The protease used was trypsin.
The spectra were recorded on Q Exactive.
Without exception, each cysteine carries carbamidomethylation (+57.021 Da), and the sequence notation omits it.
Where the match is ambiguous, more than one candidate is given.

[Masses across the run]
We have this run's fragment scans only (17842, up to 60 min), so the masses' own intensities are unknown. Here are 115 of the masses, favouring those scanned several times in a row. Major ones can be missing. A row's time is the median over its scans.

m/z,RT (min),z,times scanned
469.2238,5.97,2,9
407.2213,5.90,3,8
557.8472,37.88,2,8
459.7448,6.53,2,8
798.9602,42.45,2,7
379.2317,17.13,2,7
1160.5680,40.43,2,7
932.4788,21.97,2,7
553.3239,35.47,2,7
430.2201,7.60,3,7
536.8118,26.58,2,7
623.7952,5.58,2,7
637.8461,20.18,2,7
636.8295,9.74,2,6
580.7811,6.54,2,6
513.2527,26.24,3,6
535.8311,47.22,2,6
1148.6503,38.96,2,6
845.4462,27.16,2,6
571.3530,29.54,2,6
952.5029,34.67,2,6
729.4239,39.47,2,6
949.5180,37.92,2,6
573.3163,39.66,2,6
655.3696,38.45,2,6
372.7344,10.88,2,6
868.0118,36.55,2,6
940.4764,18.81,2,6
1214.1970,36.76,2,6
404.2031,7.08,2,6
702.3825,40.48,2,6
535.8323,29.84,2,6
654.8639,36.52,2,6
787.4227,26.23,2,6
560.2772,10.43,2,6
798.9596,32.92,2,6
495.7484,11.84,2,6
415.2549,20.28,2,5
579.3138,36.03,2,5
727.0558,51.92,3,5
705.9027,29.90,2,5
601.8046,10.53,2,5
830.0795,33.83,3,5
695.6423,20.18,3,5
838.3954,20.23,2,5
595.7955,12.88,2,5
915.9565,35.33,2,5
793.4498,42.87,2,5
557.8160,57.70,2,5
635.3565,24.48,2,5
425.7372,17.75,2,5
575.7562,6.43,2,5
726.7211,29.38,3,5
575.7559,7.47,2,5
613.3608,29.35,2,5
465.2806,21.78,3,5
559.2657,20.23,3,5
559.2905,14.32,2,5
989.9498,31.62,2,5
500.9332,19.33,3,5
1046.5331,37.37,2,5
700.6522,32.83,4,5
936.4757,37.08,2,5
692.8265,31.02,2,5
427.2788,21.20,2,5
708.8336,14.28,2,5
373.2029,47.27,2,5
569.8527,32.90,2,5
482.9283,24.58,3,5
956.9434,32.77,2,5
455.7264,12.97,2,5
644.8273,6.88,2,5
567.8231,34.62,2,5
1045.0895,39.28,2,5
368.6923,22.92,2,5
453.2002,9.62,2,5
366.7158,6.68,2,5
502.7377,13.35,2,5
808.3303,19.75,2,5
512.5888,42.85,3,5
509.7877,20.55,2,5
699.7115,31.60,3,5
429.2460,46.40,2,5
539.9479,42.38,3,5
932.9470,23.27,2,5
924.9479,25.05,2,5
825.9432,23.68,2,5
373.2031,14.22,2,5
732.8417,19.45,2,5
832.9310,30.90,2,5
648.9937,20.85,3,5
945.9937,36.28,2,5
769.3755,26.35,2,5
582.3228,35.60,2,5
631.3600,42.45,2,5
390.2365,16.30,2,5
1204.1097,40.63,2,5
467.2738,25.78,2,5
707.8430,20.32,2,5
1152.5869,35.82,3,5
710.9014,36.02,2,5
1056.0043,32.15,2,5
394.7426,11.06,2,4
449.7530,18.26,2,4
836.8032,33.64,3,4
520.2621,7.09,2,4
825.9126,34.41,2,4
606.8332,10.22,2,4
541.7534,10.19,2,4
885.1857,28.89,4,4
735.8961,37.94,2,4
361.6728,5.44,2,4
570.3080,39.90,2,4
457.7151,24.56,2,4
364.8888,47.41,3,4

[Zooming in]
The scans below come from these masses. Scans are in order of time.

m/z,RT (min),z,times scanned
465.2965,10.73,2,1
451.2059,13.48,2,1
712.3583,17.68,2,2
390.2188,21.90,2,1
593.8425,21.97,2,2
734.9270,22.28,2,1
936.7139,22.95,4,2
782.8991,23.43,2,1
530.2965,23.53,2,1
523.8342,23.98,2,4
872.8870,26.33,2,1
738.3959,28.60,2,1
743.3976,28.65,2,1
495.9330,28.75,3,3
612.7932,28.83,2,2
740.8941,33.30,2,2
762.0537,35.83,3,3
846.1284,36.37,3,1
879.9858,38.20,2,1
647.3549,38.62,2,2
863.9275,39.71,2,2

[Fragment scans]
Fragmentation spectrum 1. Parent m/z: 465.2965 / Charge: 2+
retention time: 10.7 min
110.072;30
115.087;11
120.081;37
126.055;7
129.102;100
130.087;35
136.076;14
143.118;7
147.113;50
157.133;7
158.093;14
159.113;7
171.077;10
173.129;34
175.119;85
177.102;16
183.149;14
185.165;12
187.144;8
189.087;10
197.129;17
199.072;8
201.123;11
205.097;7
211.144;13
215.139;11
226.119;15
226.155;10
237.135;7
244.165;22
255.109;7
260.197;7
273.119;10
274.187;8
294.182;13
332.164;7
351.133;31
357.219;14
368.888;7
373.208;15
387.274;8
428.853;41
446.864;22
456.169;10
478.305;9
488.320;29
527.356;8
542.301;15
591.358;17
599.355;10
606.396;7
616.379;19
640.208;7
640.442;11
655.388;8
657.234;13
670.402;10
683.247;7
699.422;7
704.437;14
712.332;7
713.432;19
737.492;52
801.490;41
Ranked matches:
* KPLLM[+15.9949]AIK [99%]
Peak identities: 147.113 (y1), 260.197 (y2), 591.358 (y5), 704.437 (y6), 801.490 (y7), 226.155 (b2), 599.355 (b5), 670.402 (b6), 129.102 (y1-H2O), 130.087 (y1-NH3), 527.356 (y5-CH4SO), 640.442 (y6-CH4SO), 737.492 (y7-CH4SO), 606.396 (b6-CH4SO)

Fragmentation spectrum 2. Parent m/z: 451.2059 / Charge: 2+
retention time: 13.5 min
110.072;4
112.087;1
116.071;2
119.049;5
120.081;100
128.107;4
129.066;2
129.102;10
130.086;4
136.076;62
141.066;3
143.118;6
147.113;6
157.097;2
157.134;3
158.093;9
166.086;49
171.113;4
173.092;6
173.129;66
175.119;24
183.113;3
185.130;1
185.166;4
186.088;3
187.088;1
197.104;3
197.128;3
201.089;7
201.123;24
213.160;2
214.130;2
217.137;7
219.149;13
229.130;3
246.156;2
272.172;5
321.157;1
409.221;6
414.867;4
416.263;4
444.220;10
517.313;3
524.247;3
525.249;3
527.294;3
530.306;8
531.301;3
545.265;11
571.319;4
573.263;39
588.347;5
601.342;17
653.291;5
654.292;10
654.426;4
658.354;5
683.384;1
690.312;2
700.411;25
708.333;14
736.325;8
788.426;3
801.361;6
Ranked matches:
* GRTEEYF [85%]
Peak identities: 166.086 (y1), 214.130 (b2), 444.220 (b4), 573.263 (b5), 736.325 (b6), 197.104 (b2-NH3), 545.265 (a5), 708.333 (a6), 112.087 (imm R-NH3), 120.081 (imm F), 136.076 (imm Y)

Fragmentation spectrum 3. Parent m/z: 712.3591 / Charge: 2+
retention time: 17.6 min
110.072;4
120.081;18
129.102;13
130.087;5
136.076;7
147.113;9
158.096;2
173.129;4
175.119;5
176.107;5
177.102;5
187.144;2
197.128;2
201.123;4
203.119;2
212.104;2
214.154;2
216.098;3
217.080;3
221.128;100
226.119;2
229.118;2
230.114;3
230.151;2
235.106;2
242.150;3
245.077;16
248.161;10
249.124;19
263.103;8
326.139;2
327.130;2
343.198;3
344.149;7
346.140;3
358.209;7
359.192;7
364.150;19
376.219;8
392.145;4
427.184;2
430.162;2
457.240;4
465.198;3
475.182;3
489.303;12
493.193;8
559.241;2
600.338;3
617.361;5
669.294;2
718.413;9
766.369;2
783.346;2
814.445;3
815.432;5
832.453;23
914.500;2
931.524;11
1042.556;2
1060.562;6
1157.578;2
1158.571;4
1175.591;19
Ranked matches:
* TFDEVNTQLQTK [99%]
Peak identities: 147.113 (y1), 248.161 (y2), 376.219 (y3), 489.303 (y4), 617.361 (y5), 718.413 (y6), 832.453 (y7), 931.524 (y8), 1060.562 (y9), 1175.591 (y10), 249.124 (b2), 364.150 (b3), 493.193 (b4), 129.102 (y1-H2O), 130.087 (y1-NH3), 230.151 (y2-H2O), 358.209 (y3-H2O), 359.192 (y3-NH3), 600.338 (y5-NH3), 814.445 (y7-H2O), 815.432 (y7-NH3), 914.500 (y8-NH3), 1042.556 (y9-H2O), 1157.578 (y10-H2O), 1158.571 (y10-NH3), 346.140 (b3-H2O), 475.182 (b4-H2O), 221.128 (a2), 465.198 (a4), 201.123 (int(EV-CO)), 212.104 (int(TQ-H2O)), 214.154 (int(QL-CO)), 216.098 (int(NT)), 217.080 (int(DE-CO)), 229.118 (int(EV)), 230.114 (int(TQ)), 235.106 (int(FD-CO)), 242.150 (int(QL)), 245.077 (int(DE)), 263.103 (int(FD)), 343.198 (int(TQL)), 392.145 (int(FDE)), 457.240 (int(NTQL)), 120.081 (imm F)

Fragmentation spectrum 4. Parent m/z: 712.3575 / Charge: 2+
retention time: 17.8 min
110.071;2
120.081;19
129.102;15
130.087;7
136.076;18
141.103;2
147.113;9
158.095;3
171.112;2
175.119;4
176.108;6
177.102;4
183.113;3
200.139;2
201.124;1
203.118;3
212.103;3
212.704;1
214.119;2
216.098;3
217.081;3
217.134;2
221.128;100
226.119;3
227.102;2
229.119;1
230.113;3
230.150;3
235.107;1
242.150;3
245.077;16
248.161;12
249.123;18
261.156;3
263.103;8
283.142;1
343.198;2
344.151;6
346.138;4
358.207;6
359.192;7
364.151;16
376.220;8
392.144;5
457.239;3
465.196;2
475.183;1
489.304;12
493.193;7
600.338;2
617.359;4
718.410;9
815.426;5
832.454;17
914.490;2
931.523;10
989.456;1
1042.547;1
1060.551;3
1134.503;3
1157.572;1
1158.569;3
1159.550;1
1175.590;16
Same precursor as scan 3 and at about the same time. Shared peaks include scan 3's y2, y3, y4, y5, y6, y7, y8 and y10.
Ranked matches:
* TFDEVNTQLQTK [99%]
Peak identities: 147.113 (y1), 248.161 (y2), 376.220 (y3), 489.304 (y4), 617.359 (y5), 718.410 (y6), 832.454 (y7), 931.523 (y8), 1175.590 (y10), 249.123 (b2), 364.151 (b3), 493.193 (b4), 129.102 (y1-H2O), 130.087 (y1-NH3), 230.150 (y2-H2O), 358.207 (y3-H2O), 359.192 (y3-NH3), 600.338 (y5-NH3), 815.426 (y7-NH3), 914.490 (y8-NH3), 1042.547 (y9-H2O), 1157.572 (y10-H2O), 1158.569 (y10-NH3), 346.138 (b3-H2O), 475.183 (b4-H2O), 221.128 (a2), 465.196 (a4), 201.124 (int(EV-CO)), 212.103 (int(TQ-H2O)), 214.119 (int(VN)), 216.098 (int(NT)), 217.081 (int(DE-CO)), 229.119 (int(EV)), 230.113 (int(TQ)), 235.107 (int(FD-CO)), 242.150 (int(QL)), 245.077 (int(DE)), 263.103 (int(FD)), 343.198 (int(TQL)), 392.144 (int(FDE)), 457.239 (int(NTQL)), 120.081 (imm F)

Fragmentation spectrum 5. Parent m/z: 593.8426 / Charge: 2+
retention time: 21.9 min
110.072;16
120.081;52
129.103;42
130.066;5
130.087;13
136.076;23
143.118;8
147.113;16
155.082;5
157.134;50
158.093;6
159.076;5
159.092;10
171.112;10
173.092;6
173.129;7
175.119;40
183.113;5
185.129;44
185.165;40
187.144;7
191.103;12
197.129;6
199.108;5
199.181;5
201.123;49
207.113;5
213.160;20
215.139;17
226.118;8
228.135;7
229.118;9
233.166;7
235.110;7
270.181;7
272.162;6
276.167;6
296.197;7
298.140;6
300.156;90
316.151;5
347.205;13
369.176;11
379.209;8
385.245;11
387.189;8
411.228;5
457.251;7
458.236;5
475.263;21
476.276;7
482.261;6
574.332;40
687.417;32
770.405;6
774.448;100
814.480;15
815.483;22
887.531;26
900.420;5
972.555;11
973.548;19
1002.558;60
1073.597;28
Ranked matches: unassigned

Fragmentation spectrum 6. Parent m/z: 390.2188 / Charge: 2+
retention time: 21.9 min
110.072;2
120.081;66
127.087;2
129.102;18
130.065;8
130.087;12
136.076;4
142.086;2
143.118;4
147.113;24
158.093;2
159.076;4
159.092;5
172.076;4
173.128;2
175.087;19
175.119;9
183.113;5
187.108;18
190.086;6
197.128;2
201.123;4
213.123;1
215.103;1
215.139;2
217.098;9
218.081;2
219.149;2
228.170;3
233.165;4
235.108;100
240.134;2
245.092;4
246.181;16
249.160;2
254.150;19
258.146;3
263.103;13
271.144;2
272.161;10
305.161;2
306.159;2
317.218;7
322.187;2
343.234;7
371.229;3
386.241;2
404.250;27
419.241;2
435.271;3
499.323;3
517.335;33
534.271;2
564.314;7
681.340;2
Ranked matches:
* DFLSAVK [99%]
Peak identities: 147.113 (y1), 246.181 (y2), 317.218 (y3), 404.250 (y4), 517.335 (y5), 263.103 (b2), 129.102 (y1-H2O), 130.087 (y1-NH3), 228.170 (y2-H2O), 386.241 (y4-H2O), 499.323 (y5-H2O), 245.092 (b2-H2O), 235.108 (a2), 159.076 (int(SA)), 173.128 (int(LS-CO)), 183.113 (int(LS-H2O)), 201.123 (int(LS)), 240.134 (int(SAV-H2O)), 254.150 (int(LSA-H2O)), 258.146 (int(SAV)), 272.161 (int(LSA)), 371.229 (int(LSAV)), 120.081 (imm F)

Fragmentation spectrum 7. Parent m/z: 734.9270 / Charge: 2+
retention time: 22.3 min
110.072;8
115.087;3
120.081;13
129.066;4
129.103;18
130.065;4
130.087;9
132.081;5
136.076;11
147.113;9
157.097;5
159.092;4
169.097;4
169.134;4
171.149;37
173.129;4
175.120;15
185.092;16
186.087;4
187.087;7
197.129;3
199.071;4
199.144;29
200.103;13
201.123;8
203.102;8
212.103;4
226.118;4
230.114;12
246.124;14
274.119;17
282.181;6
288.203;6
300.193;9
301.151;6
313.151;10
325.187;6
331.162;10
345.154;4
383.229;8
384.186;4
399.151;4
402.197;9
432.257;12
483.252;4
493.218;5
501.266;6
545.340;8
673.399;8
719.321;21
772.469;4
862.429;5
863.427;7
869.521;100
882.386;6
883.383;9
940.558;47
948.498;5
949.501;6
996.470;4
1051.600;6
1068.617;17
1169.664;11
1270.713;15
Ranked matches:
* VVTTQAPVQLGSLR [99%]
Peak identities: 175.120 (y1), 288.203 (y2), 432.257 (y4), 545.340 (y5), 673.399 (y6), 772.469 (y7), 869.521 (y8), 940.558 (y9), 1068.617 (y10), 1169.664 (y11), 1270.713 (y12), 199.144 (b2), 300.193 (b3), 1051.600 (y10-NH3), 282.181 (b3-H2O), 383.229 (b4-H2O), 171.149 (a2), 169.097 (int(AP)), 169.134 (int(PV-CO)), 173.129 (int(VT-CO)), 185.092 (int(TT-H2O)), 197.129 (int(PV)), 200.103 (int(QA)), 201.123 (int(VT)), 203.102 (int(TT)), 212.103 (int(TQ-H2O)), 230.114 (int(TQ)), 301.151 (int(TQA)), 313.151 (int(TTQ-H2O)), 325.187 (int(PVQ)), 331.162 (int(TTQ)), 402.197 (int(TTQA))

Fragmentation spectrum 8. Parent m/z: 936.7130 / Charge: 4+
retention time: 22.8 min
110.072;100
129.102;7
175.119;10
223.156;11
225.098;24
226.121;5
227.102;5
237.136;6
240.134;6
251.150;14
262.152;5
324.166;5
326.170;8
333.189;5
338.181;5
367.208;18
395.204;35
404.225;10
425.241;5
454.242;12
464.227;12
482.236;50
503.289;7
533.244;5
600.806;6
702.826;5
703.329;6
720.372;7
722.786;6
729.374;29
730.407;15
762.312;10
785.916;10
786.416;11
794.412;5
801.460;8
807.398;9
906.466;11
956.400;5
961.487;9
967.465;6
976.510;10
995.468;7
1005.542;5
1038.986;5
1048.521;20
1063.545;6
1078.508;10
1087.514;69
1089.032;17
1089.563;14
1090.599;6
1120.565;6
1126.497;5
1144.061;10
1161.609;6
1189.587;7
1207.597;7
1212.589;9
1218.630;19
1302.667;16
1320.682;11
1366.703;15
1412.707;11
Ranked matches: no confident match

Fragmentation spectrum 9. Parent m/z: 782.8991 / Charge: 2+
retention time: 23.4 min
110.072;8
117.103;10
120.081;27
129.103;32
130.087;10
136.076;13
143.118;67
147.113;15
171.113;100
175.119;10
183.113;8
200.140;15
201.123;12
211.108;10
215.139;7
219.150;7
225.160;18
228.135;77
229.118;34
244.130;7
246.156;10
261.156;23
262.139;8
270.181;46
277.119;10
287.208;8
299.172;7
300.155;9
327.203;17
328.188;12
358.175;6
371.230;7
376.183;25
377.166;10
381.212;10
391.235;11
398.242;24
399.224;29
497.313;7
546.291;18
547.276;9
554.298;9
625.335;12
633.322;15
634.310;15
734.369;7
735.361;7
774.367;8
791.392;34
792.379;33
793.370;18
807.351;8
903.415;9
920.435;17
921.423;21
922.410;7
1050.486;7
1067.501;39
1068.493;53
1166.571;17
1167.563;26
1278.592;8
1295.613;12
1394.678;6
Ranked matches:
* AVVQ[+0.9840]VFEGTSGIDNK [55%]
* AVVQVFEGTSGIDN[+0.9840]K [5%]
Peak identities for the leading candidate: 147.113 (y1), 261.156 (y2), 376.183 (y3), 546.291 (y5), 633.322 (y6), 734.369 (y7), 791.392 (y8), 920.435 (y9), 1067.501 (y10), 1166.571 (y11), 1295.613 (y12), 1394.678 (y13), 171.113 (b2), 270.181 (b3), 399.224 (b4), 129.103 (y1-H2O), 130.087 (y1-NH3), 244.130 (y2-NH3), 358.175 (y3-H2O), 774.367 (y8-NH3), 903.415 (y9-NH3), 1278.592 (y12-NH3), 381.212 (b4-H2O), 143.118 (a2), 371.230 (a4), 201.123 (int(VQ[+0.9840]-CO)), 229.118 (int(VQ[+0.9840])), 277.119 (int(FE)), 328.188 (int(VVQ[+0.9840])), 120.081 (imm F)

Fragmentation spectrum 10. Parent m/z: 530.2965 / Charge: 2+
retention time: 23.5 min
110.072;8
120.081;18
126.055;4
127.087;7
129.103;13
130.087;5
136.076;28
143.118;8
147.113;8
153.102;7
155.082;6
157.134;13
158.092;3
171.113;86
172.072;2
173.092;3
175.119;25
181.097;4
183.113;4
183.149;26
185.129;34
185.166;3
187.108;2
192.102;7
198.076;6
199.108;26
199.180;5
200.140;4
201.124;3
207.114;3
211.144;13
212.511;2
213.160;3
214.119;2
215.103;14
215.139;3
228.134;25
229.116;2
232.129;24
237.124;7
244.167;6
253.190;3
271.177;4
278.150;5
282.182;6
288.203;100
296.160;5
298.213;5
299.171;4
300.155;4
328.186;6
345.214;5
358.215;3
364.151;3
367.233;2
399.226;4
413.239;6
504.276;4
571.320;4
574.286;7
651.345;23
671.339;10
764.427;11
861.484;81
Ranked matches:
* TPPLFTDLR [99%]
Peak identities: 175.119 (y1), 288.203 (y2), 504.276 (y4), 651.345 (y5), 764.427 (y6), 861.484 (y7), 199.108 (b2), 296.160 (b3), 158.092 (y1-NH3), 271.177 (y2-NH3), 181.097 (b2-H2O), 278.150 (b3-H2O), 171.113 (a2), 183.149 (int(PL-CO)), 211.144 (int(PL)), 358.215 (int(PLF)), 364.151 (int(FTD)), 574.286 (int(PLFTD)), 671.339 (int(PPLFTD)), 120.081 (imm F)

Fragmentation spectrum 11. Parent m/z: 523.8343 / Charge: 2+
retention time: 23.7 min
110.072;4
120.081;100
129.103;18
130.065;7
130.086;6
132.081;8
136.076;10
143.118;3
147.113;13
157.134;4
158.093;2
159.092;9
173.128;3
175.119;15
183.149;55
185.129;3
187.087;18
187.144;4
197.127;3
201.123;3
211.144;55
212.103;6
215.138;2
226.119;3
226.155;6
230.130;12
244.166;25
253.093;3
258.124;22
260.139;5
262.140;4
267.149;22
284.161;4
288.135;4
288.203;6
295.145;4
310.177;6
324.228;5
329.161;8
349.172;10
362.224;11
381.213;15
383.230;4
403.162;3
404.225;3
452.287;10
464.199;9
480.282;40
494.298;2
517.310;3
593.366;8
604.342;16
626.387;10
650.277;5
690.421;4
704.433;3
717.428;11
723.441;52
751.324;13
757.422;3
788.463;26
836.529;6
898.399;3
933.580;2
Ranked matches: unidentified

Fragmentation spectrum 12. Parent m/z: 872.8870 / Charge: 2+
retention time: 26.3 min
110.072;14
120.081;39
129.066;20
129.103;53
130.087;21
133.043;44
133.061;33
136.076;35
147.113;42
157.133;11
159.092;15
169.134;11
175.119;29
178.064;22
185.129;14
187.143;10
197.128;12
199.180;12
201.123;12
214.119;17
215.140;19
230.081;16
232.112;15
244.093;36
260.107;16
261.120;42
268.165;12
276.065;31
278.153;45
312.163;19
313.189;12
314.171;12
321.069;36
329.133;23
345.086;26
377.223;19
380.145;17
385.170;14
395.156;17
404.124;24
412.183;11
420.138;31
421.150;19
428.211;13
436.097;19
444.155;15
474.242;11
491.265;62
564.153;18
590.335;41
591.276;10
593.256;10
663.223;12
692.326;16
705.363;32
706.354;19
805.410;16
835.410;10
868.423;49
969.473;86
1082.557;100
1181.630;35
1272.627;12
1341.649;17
Ranked matches:
* GADCCVLTYDVNVMK [99%]
Peak identities: 147.113 (y1), 278.153 (y2), 377.223 (y3), 491.265 (y4), 590.335 (y5), 705.363 (y6), 868.423 (y7), 969.473 (y8), 1082.557 (y9), 1181.630 (y10), 1341.649 (y11), 129.066 (b2), 244.093 (b3), 404.124 (b4), 564.153 (b5), 663.223 (b6), 129.103 (y1-H2O), 130.087 (y1-NH3), 474.242 (y4-NH3), 187.143 (int(LT-CO)), 197.128 (int(LT-H2O)), 214.119 (int(VN)), 215.140 (int(LT)), 232.112 (int(CV-CO)), 260.107 (int(CV)), 276.065 (int(DC)), 313.189 (int(VNV)), 321.069 (int(CC)), 380.145 (int(TYD)), 420.138 (int(CCV)), 428.211 (int(DVNV)), 436.097 (int(DCC)), 133.043 (imm C(cam)), 136.076 (imm Y)

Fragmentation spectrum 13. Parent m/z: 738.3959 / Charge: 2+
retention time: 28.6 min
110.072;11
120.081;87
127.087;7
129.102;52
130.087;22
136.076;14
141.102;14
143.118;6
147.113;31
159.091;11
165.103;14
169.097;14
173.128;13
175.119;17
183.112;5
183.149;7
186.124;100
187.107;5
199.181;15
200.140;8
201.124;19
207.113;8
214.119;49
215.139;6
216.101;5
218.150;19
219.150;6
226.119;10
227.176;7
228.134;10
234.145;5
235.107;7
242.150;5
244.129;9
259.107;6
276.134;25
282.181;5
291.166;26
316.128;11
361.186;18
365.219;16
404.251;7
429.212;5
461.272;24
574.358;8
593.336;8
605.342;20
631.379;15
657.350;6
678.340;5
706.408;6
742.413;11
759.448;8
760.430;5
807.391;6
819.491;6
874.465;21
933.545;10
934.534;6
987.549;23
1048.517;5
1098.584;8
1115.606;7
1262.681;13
Ranked matches: unidentified

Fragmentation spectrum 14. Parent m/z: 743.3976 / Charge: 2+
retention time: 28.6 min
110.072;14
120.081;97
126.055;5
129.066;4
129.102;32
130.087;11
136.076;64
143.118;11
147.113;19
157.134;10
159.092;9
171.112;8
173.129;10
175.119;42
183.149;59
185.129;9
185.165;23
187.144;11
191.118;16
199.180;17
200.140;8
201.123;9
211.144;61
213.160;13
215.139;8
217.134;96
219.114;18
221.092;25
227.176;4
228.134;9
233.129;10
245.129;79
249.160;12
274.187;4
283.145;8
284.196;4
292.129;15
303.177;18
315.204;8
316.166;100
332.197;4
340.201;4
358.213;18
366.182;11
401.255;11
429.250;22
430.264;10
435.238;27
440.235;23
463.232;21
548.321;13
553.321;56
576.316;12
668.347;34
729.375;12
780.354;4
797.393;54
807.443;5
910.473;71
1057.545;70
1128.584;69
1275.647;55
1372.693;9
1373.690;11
Ranked matches:
* IPFAFLEDIHQR [99%]
Peak identities: 175.119 (y1), 303.177 (y2), 440.235 (y3), 553.321 (y4), 668.347 (y5), 797.393 (y6), 910.473 (y7), 1057.545 (y8), 1128.584 (y9), 1275.647 (y10), 1372.693 (y11), 211.144 (b2), 358.213 (b3), 429.250 (b4), 576.316 (b5), 340.201 (b3-H2O), 183.149 (a2), 401.255 (a4), 548.321 (a5), 191.118 (int(FA-CO)), 217.134 (int(PF-CO)), 219.114 (int(FA)), 245.129 (int(PF)), 316.166 (int(PFA)), 332.197 (int(AFL)), 366.182 (int(FAF)), 463.232 (int(PFAF)), 110.072 (imm H), 120.081 (imm F), 1373.690 (y11 13C)

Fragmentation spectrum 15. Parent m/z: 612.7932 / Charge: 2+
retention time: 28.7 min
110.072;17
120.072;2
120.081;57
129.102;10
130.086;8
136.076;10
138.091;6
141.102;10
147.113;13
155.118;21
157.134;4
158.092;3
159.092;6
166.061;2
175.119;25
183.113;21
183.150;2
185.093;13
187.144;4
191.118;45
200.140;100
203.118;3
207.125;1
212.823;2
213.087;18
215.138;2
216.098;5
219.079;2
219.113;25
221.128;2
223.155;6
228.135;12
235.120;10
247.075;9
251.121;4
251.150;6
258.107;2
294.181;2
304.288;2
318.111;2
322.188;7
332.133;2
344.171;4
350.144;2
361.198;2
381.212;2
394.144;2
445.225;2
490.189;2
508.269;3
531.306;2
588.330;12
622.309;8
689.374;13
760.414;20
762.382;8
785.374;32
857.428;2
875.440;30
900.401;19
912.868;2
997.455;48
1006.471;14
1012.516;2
Ranked matches:
* AFMDATGGLWR [99%]
Peak identities: 175.119 (y1), 361.198 (y2), 531.306 (y4), 588.330 (y5), 689.374 (y6), 760.414 (y7), 875.440 (y8), 1006.471 (y9), 219.113 (b2), 158.092 (y1-NH3), 344.171 (y2-NH3), 857.428 (y8-H2O), 191.118 (a2), 216.098 (int(TGG)), 228.135 (int(GGL)), 318.111 (int(MDA)), 394.144 (int(FMD)), 120.081 (imm F), 159.092 (imm W)

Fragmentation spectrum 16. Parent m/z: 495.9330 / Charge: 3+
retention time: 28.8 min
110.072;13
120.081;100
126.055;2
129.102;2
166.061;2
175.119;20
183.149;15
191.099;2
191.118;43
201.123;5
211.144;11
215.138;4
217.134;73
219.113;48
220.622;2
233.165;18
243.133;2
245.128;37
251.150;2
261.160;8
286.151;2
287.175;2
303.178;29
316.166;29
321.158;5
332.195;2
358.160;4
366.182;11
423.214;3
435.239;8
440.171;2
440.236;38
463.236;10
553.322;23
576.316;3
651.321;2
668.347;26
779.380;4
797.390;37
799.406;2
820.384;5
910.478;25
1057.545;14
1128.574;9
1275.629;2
Same neutral mass as scan 14, at another charge and at about the same time. Shared peaks include that scan's y2, y3, y4, y5, y6, y7, y8 and y9.
Ranked matches:
* IPFAFLEDIHQR [99%]
Peak identities: 175.119 (y1), 303.178 (y2), 440.236 (y3), 220.622 (y3²⁺), 553.322 (y4), 668.347 (y5), 797.390 (y6), 910.478 (y7), 1057.545 (y8), 1128.574 (y9), 211.144 (b2), 576.316 (b5), 286.151 (y2-NH3), 423.214 (y3-NH3), 651.321 (y5-NH3), 779.380 (y6-H2O), 183.149 (a2), 191.118 (int(FA-CO)), 215.138 (int(LE-CO)), 217.134 (int(PF-CO)), 219.113 (int(FA)), 233.165 (int(FL-CO)), 243.133 (int(LE)), 245.128 (int(PF)), 251.150 (int(IH)), 261.160 (int(FL)), 316.166 (int(PFA)), 332.195 (int(AFL)), 358.160 (int(LED)), 366.182 (int(FAF)), 463.236 (int(PFAF)), 110.072 (imm H), 120.081 (imm F)

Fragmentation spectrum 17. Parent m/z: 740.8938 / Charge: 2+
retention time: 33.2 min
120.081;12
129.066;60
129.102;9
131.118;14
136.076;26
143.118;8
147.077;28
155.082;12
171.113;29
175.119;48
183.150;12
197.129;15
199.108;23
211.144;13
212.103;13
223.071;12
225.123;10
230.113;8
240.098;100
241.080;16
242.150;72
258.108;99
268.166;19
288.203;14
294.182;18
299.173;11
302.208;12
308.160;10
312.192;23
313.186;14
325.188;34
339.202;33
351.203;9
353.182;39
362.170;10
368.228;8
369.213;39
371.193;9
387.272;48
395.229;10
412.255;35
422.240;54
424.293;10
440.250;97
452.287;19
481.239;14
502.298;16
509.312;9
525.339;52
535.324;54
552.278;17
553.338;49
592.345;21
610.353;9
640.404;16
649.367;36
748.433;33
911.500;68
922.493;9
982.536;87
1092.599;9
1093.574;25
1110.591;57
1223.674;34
Ranked matches:
* EQIQAYVFDVIR [99%]
Peak identities: 175.119 (y1), 288.203 (y2), 387.272 (y3), 502.298 (y4), 649.367 (y5), 748.433 (y6), 911.500 (y7), 982.536 (y8), 1110.591 (y9), 1223.674 (y10), 258.108 (b2), 371.193 (b3), 1093.574 (y9-NH3), 240.098 (b2-H2O), 241.080 (b2-NH3), 353.182 (b3-H2O), 481.239 (b4-H2O), 552.278 (b5-H2O), 230.113 (a2), 242.150 (int(QI)), 313.186 (int(IQA)), 362.170 (int(VFD)), 120.081 (imm F), 136.076 (imm Y)

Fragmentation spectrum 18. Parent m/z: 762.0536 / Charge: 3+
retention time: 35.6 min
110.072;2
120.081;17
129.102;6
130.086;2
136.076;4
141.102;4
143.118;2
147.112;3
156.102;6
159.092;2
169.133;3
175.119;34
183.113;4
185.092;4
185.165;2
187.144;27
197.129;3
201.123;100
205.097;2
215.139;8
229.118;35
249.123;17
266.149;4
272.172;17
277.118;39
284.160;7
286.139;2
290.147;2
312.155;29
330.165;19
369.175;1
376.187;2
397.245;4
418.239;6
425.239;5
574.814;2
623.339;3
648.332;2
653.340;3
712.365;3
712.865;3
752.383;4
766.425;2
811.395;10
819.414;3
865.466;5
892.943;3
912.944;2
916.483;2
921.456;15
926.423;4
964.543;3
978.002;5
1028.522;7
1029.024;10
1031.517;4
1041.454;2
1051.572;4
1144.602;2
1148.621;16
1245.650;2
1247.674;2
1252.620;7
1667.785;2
Ranked matches:
* DITLGFVDLLRDDYTEKDR [99%]
Peak identities: 175.119 (y1), 290.147 (y2), 418.239 (y3), 648.332 (y5), 811.395 (y6), 926.423 (y7), 1041.454 (y8), 712.365 (y11²⁺), 819.414 (y13²⁺), 892.943 (y14²⁺), 921.456 (y15²⁺), 978.002 (y16²⁺), 1028.522 (y17²⁺), 229.118 (b2), 330.165 (b3), 912.944 (y15-NH3²⁺), 312.155 (b3-H2O), 425.239 (b4-H2O), 201.123 (a2), 187.144 (int(IT-CO)), 197.129 (int(IT-H2O)), 205.097 (int(GF)), 215.139 (int(IT)), 120.081 (imm F), 136.076 (imm Y), 712.865 (y11²⁺ 13C), 1029.024 (y17²⁺ 13C)

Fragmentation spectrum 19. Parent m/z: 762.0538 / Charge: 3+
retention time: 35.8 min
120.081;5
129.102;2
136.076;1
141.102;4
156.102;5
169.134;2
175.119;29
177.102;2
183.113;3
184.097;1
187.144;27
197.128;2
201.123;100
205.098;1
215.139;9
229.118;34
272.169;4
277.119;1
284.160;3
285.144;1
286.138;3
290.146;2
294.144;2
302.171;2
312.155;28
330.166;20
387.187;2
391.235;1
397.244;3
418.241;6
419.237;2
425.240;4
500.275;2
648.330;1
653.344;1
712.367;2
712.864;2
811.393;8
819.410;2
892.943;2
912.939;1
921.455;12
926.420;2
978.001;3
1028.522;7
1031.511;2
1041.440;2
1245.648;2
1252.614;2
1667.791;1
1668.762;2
The same precursor as scan 18 and at about the same time. The peaks in common include that scan's y7, y8, y11²⁺, y13²⁺, y14²⁺, y15²⁺, y16²⁺ and y17²⁺.
Ranked matches:
* DITLGFVDLLRDDYTEKDR [99%]
Peak identities: 175.119 (y1), 290.146 (y2), 418.241 (y3), 648.330 (y5), 811.393 (y6), 926.420 (y7), 1041.440 (y8), 712.367 (y11²⁺), 819.410 (y13²⁺), 892.943 (y14²⁺), 921.455 (y15²⁺), 978.001 (y16²⁺), 1028.522 (y17²⁺), 229.118 (b2), 330.166 (b3), 500.275 (b5), 912.939 (y15-NH3²⁺), 312.155 (b3-H2O), 425.240 (b4-H2O), 201.123 (a2), 302.171 (a3), 177.102 (int(GF-CO)), 187.144 (int(IT-CO)), 197.128 (int(IT-H2O)), 205.098 (int(GF)), 215.139 (int(IT)), 120.081 (imm F), 136.076 (imm Y), 712.864 (y11²⁺ 13C)

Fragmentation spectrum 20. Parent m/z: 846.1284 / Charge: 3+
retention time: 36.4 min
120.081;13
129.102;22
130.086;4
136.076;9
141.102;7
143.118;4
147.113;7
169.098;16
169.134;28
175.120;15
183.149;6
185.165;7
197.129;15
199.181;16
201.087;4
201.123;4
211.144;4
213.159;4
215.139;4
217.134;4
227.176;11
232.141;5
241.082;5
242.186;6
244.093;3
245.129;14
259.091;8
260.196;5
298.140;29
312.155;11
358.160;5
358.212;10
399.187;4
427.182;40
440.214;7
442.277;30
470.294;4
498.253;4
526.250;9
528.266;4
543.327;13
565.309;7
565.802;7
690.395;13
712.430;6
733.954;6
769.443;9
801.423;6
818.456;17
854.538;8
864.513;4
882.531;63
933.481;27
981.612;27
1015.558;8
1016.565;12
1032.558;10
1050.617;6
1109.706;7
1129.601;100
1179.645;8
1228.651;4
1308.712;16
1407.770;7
Ranked matches: no peptide assigned

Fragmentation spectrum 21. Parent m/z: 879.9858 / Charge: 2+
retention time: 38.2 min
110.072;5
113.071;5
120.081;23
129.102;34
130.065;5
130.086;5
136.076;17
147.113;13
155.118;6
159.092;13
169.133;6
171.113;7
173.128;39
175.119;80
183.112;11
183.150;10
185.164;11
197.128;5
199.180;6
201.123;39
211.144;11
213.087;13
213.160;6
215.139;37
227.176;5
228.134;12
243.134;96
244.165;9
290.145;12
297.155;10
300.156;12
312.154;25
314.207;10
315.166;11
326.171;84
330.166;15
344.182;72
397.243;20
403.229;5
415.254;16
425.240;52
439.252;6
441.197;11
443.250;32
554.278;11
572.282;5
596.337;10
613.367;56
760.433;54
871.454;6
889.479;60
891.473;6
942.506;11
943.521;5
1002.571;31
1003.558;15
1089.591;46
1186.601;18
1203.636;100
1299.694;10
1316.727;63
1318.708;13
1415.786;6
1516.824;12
Ranked matches:
* IETVINSIEFPLLDR [99%]
Peak identities: 175.119 (y1), 290.145 (y2), 403.229 (y3), 613.367 (y5), 760.433 (y6), 889.479 (y7), 1002.571 (y8), 1089.591 (y9), 1203.636 (y10), 1316.727 (y11), 1415.786 (y12), 1516.824 (y13), 243.134 (b2), 344.182 (b3), 443.250 (b4), 596.337 (y5-NH3), 1186.601 (y10-NH3), 1299.694 (y11-NH3), 326.171 (b3-H2O), 425.240 (b4-H2O), 215.139 (a2), 415.254 (a4), 173.128 (int(TV-CO)), 183.112 (int(TV-H2O)), 183.150 (int(PL-CO)), 185.164 (int(VI-CO)), 199.180 (int(LL-CO)), 201.123 (int(TV)), 211.144 (int(PL)), 213.160 (int(VI)), 227.176 (int(LL)), 228.134 (int(IN)), 297.155 (int(INS-H2O)), 312.154 (int(ETV-H2O)), 314.207 (int(TVI)), 315.166 (int(INS)), 330.166 (int(ETV)), 439.252 (int(PLLD)), 120.081 (imm F)

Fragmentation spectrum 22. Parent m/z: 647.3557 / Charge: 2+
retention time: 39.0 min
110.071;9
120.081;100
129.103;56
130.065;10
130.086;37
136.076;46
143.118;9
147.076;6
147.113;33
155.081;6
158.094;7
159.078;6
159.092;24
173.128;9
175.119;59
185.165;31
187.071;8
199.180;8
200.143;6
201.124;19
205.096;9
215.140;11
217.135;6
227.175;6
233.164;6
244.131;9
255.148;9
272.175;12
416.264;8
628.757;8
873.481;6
Ranked matches: no reliable match

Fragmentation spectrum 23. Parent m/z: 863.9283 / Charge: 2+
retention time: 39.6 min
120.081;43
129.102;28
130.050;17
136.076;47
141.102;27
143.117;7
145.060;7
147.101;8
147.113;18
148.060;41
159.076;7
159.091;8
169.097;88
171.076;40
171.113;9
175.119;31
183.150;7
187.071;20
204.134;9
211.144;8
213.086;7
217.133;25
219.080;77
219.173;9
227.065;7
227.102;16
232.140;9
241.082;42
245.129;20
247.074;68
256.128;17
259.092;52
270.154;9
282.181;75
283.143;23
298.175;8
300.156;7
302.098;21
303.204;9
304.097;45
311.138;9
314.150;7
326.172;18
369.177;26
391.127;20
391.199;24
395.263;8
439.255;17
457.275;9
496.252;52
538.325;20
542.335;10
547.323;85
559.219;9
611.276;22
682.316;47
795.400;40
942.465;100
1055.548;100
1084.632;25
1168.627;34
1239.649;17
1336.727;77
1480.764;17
Ranked matches: not identified

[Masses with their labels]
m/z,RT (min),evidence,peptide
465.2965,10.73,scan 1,KPLLM[+15.9949]AIK
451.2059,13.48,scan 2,GRTEEYF
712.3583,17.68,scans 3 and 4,TFDEVNTQLQTK
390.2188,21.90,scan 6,DFLSAVK
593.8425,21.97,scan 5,unknown
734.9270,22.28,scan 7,VVTTQAPVQLGSLR
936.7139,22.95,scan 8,unknown
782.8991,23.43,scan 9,AVVQ[+0.9840]VFEGTSGIDNK (uncertain)
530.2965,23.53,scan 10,TPPLFTDLR
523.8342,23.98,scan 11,unknown
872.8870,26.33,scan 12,GADCCVLTYDVNVMK
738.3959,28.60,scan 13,unknown
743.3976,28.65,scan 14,IPFAFLEDIHQR
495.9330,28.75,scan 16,IPFAFLEDIHQR
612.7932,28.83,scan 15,AFMDATGGLWR
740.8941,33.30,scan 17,EQIQAYVFDVIR
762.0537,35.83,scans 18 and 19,DITLGFVDLLRDDYTEKDR
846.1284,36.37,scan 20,unknown
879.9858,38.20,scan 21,IETVINSIEFPLLDR
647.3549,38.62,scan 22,unknown
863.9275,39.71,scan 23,unknown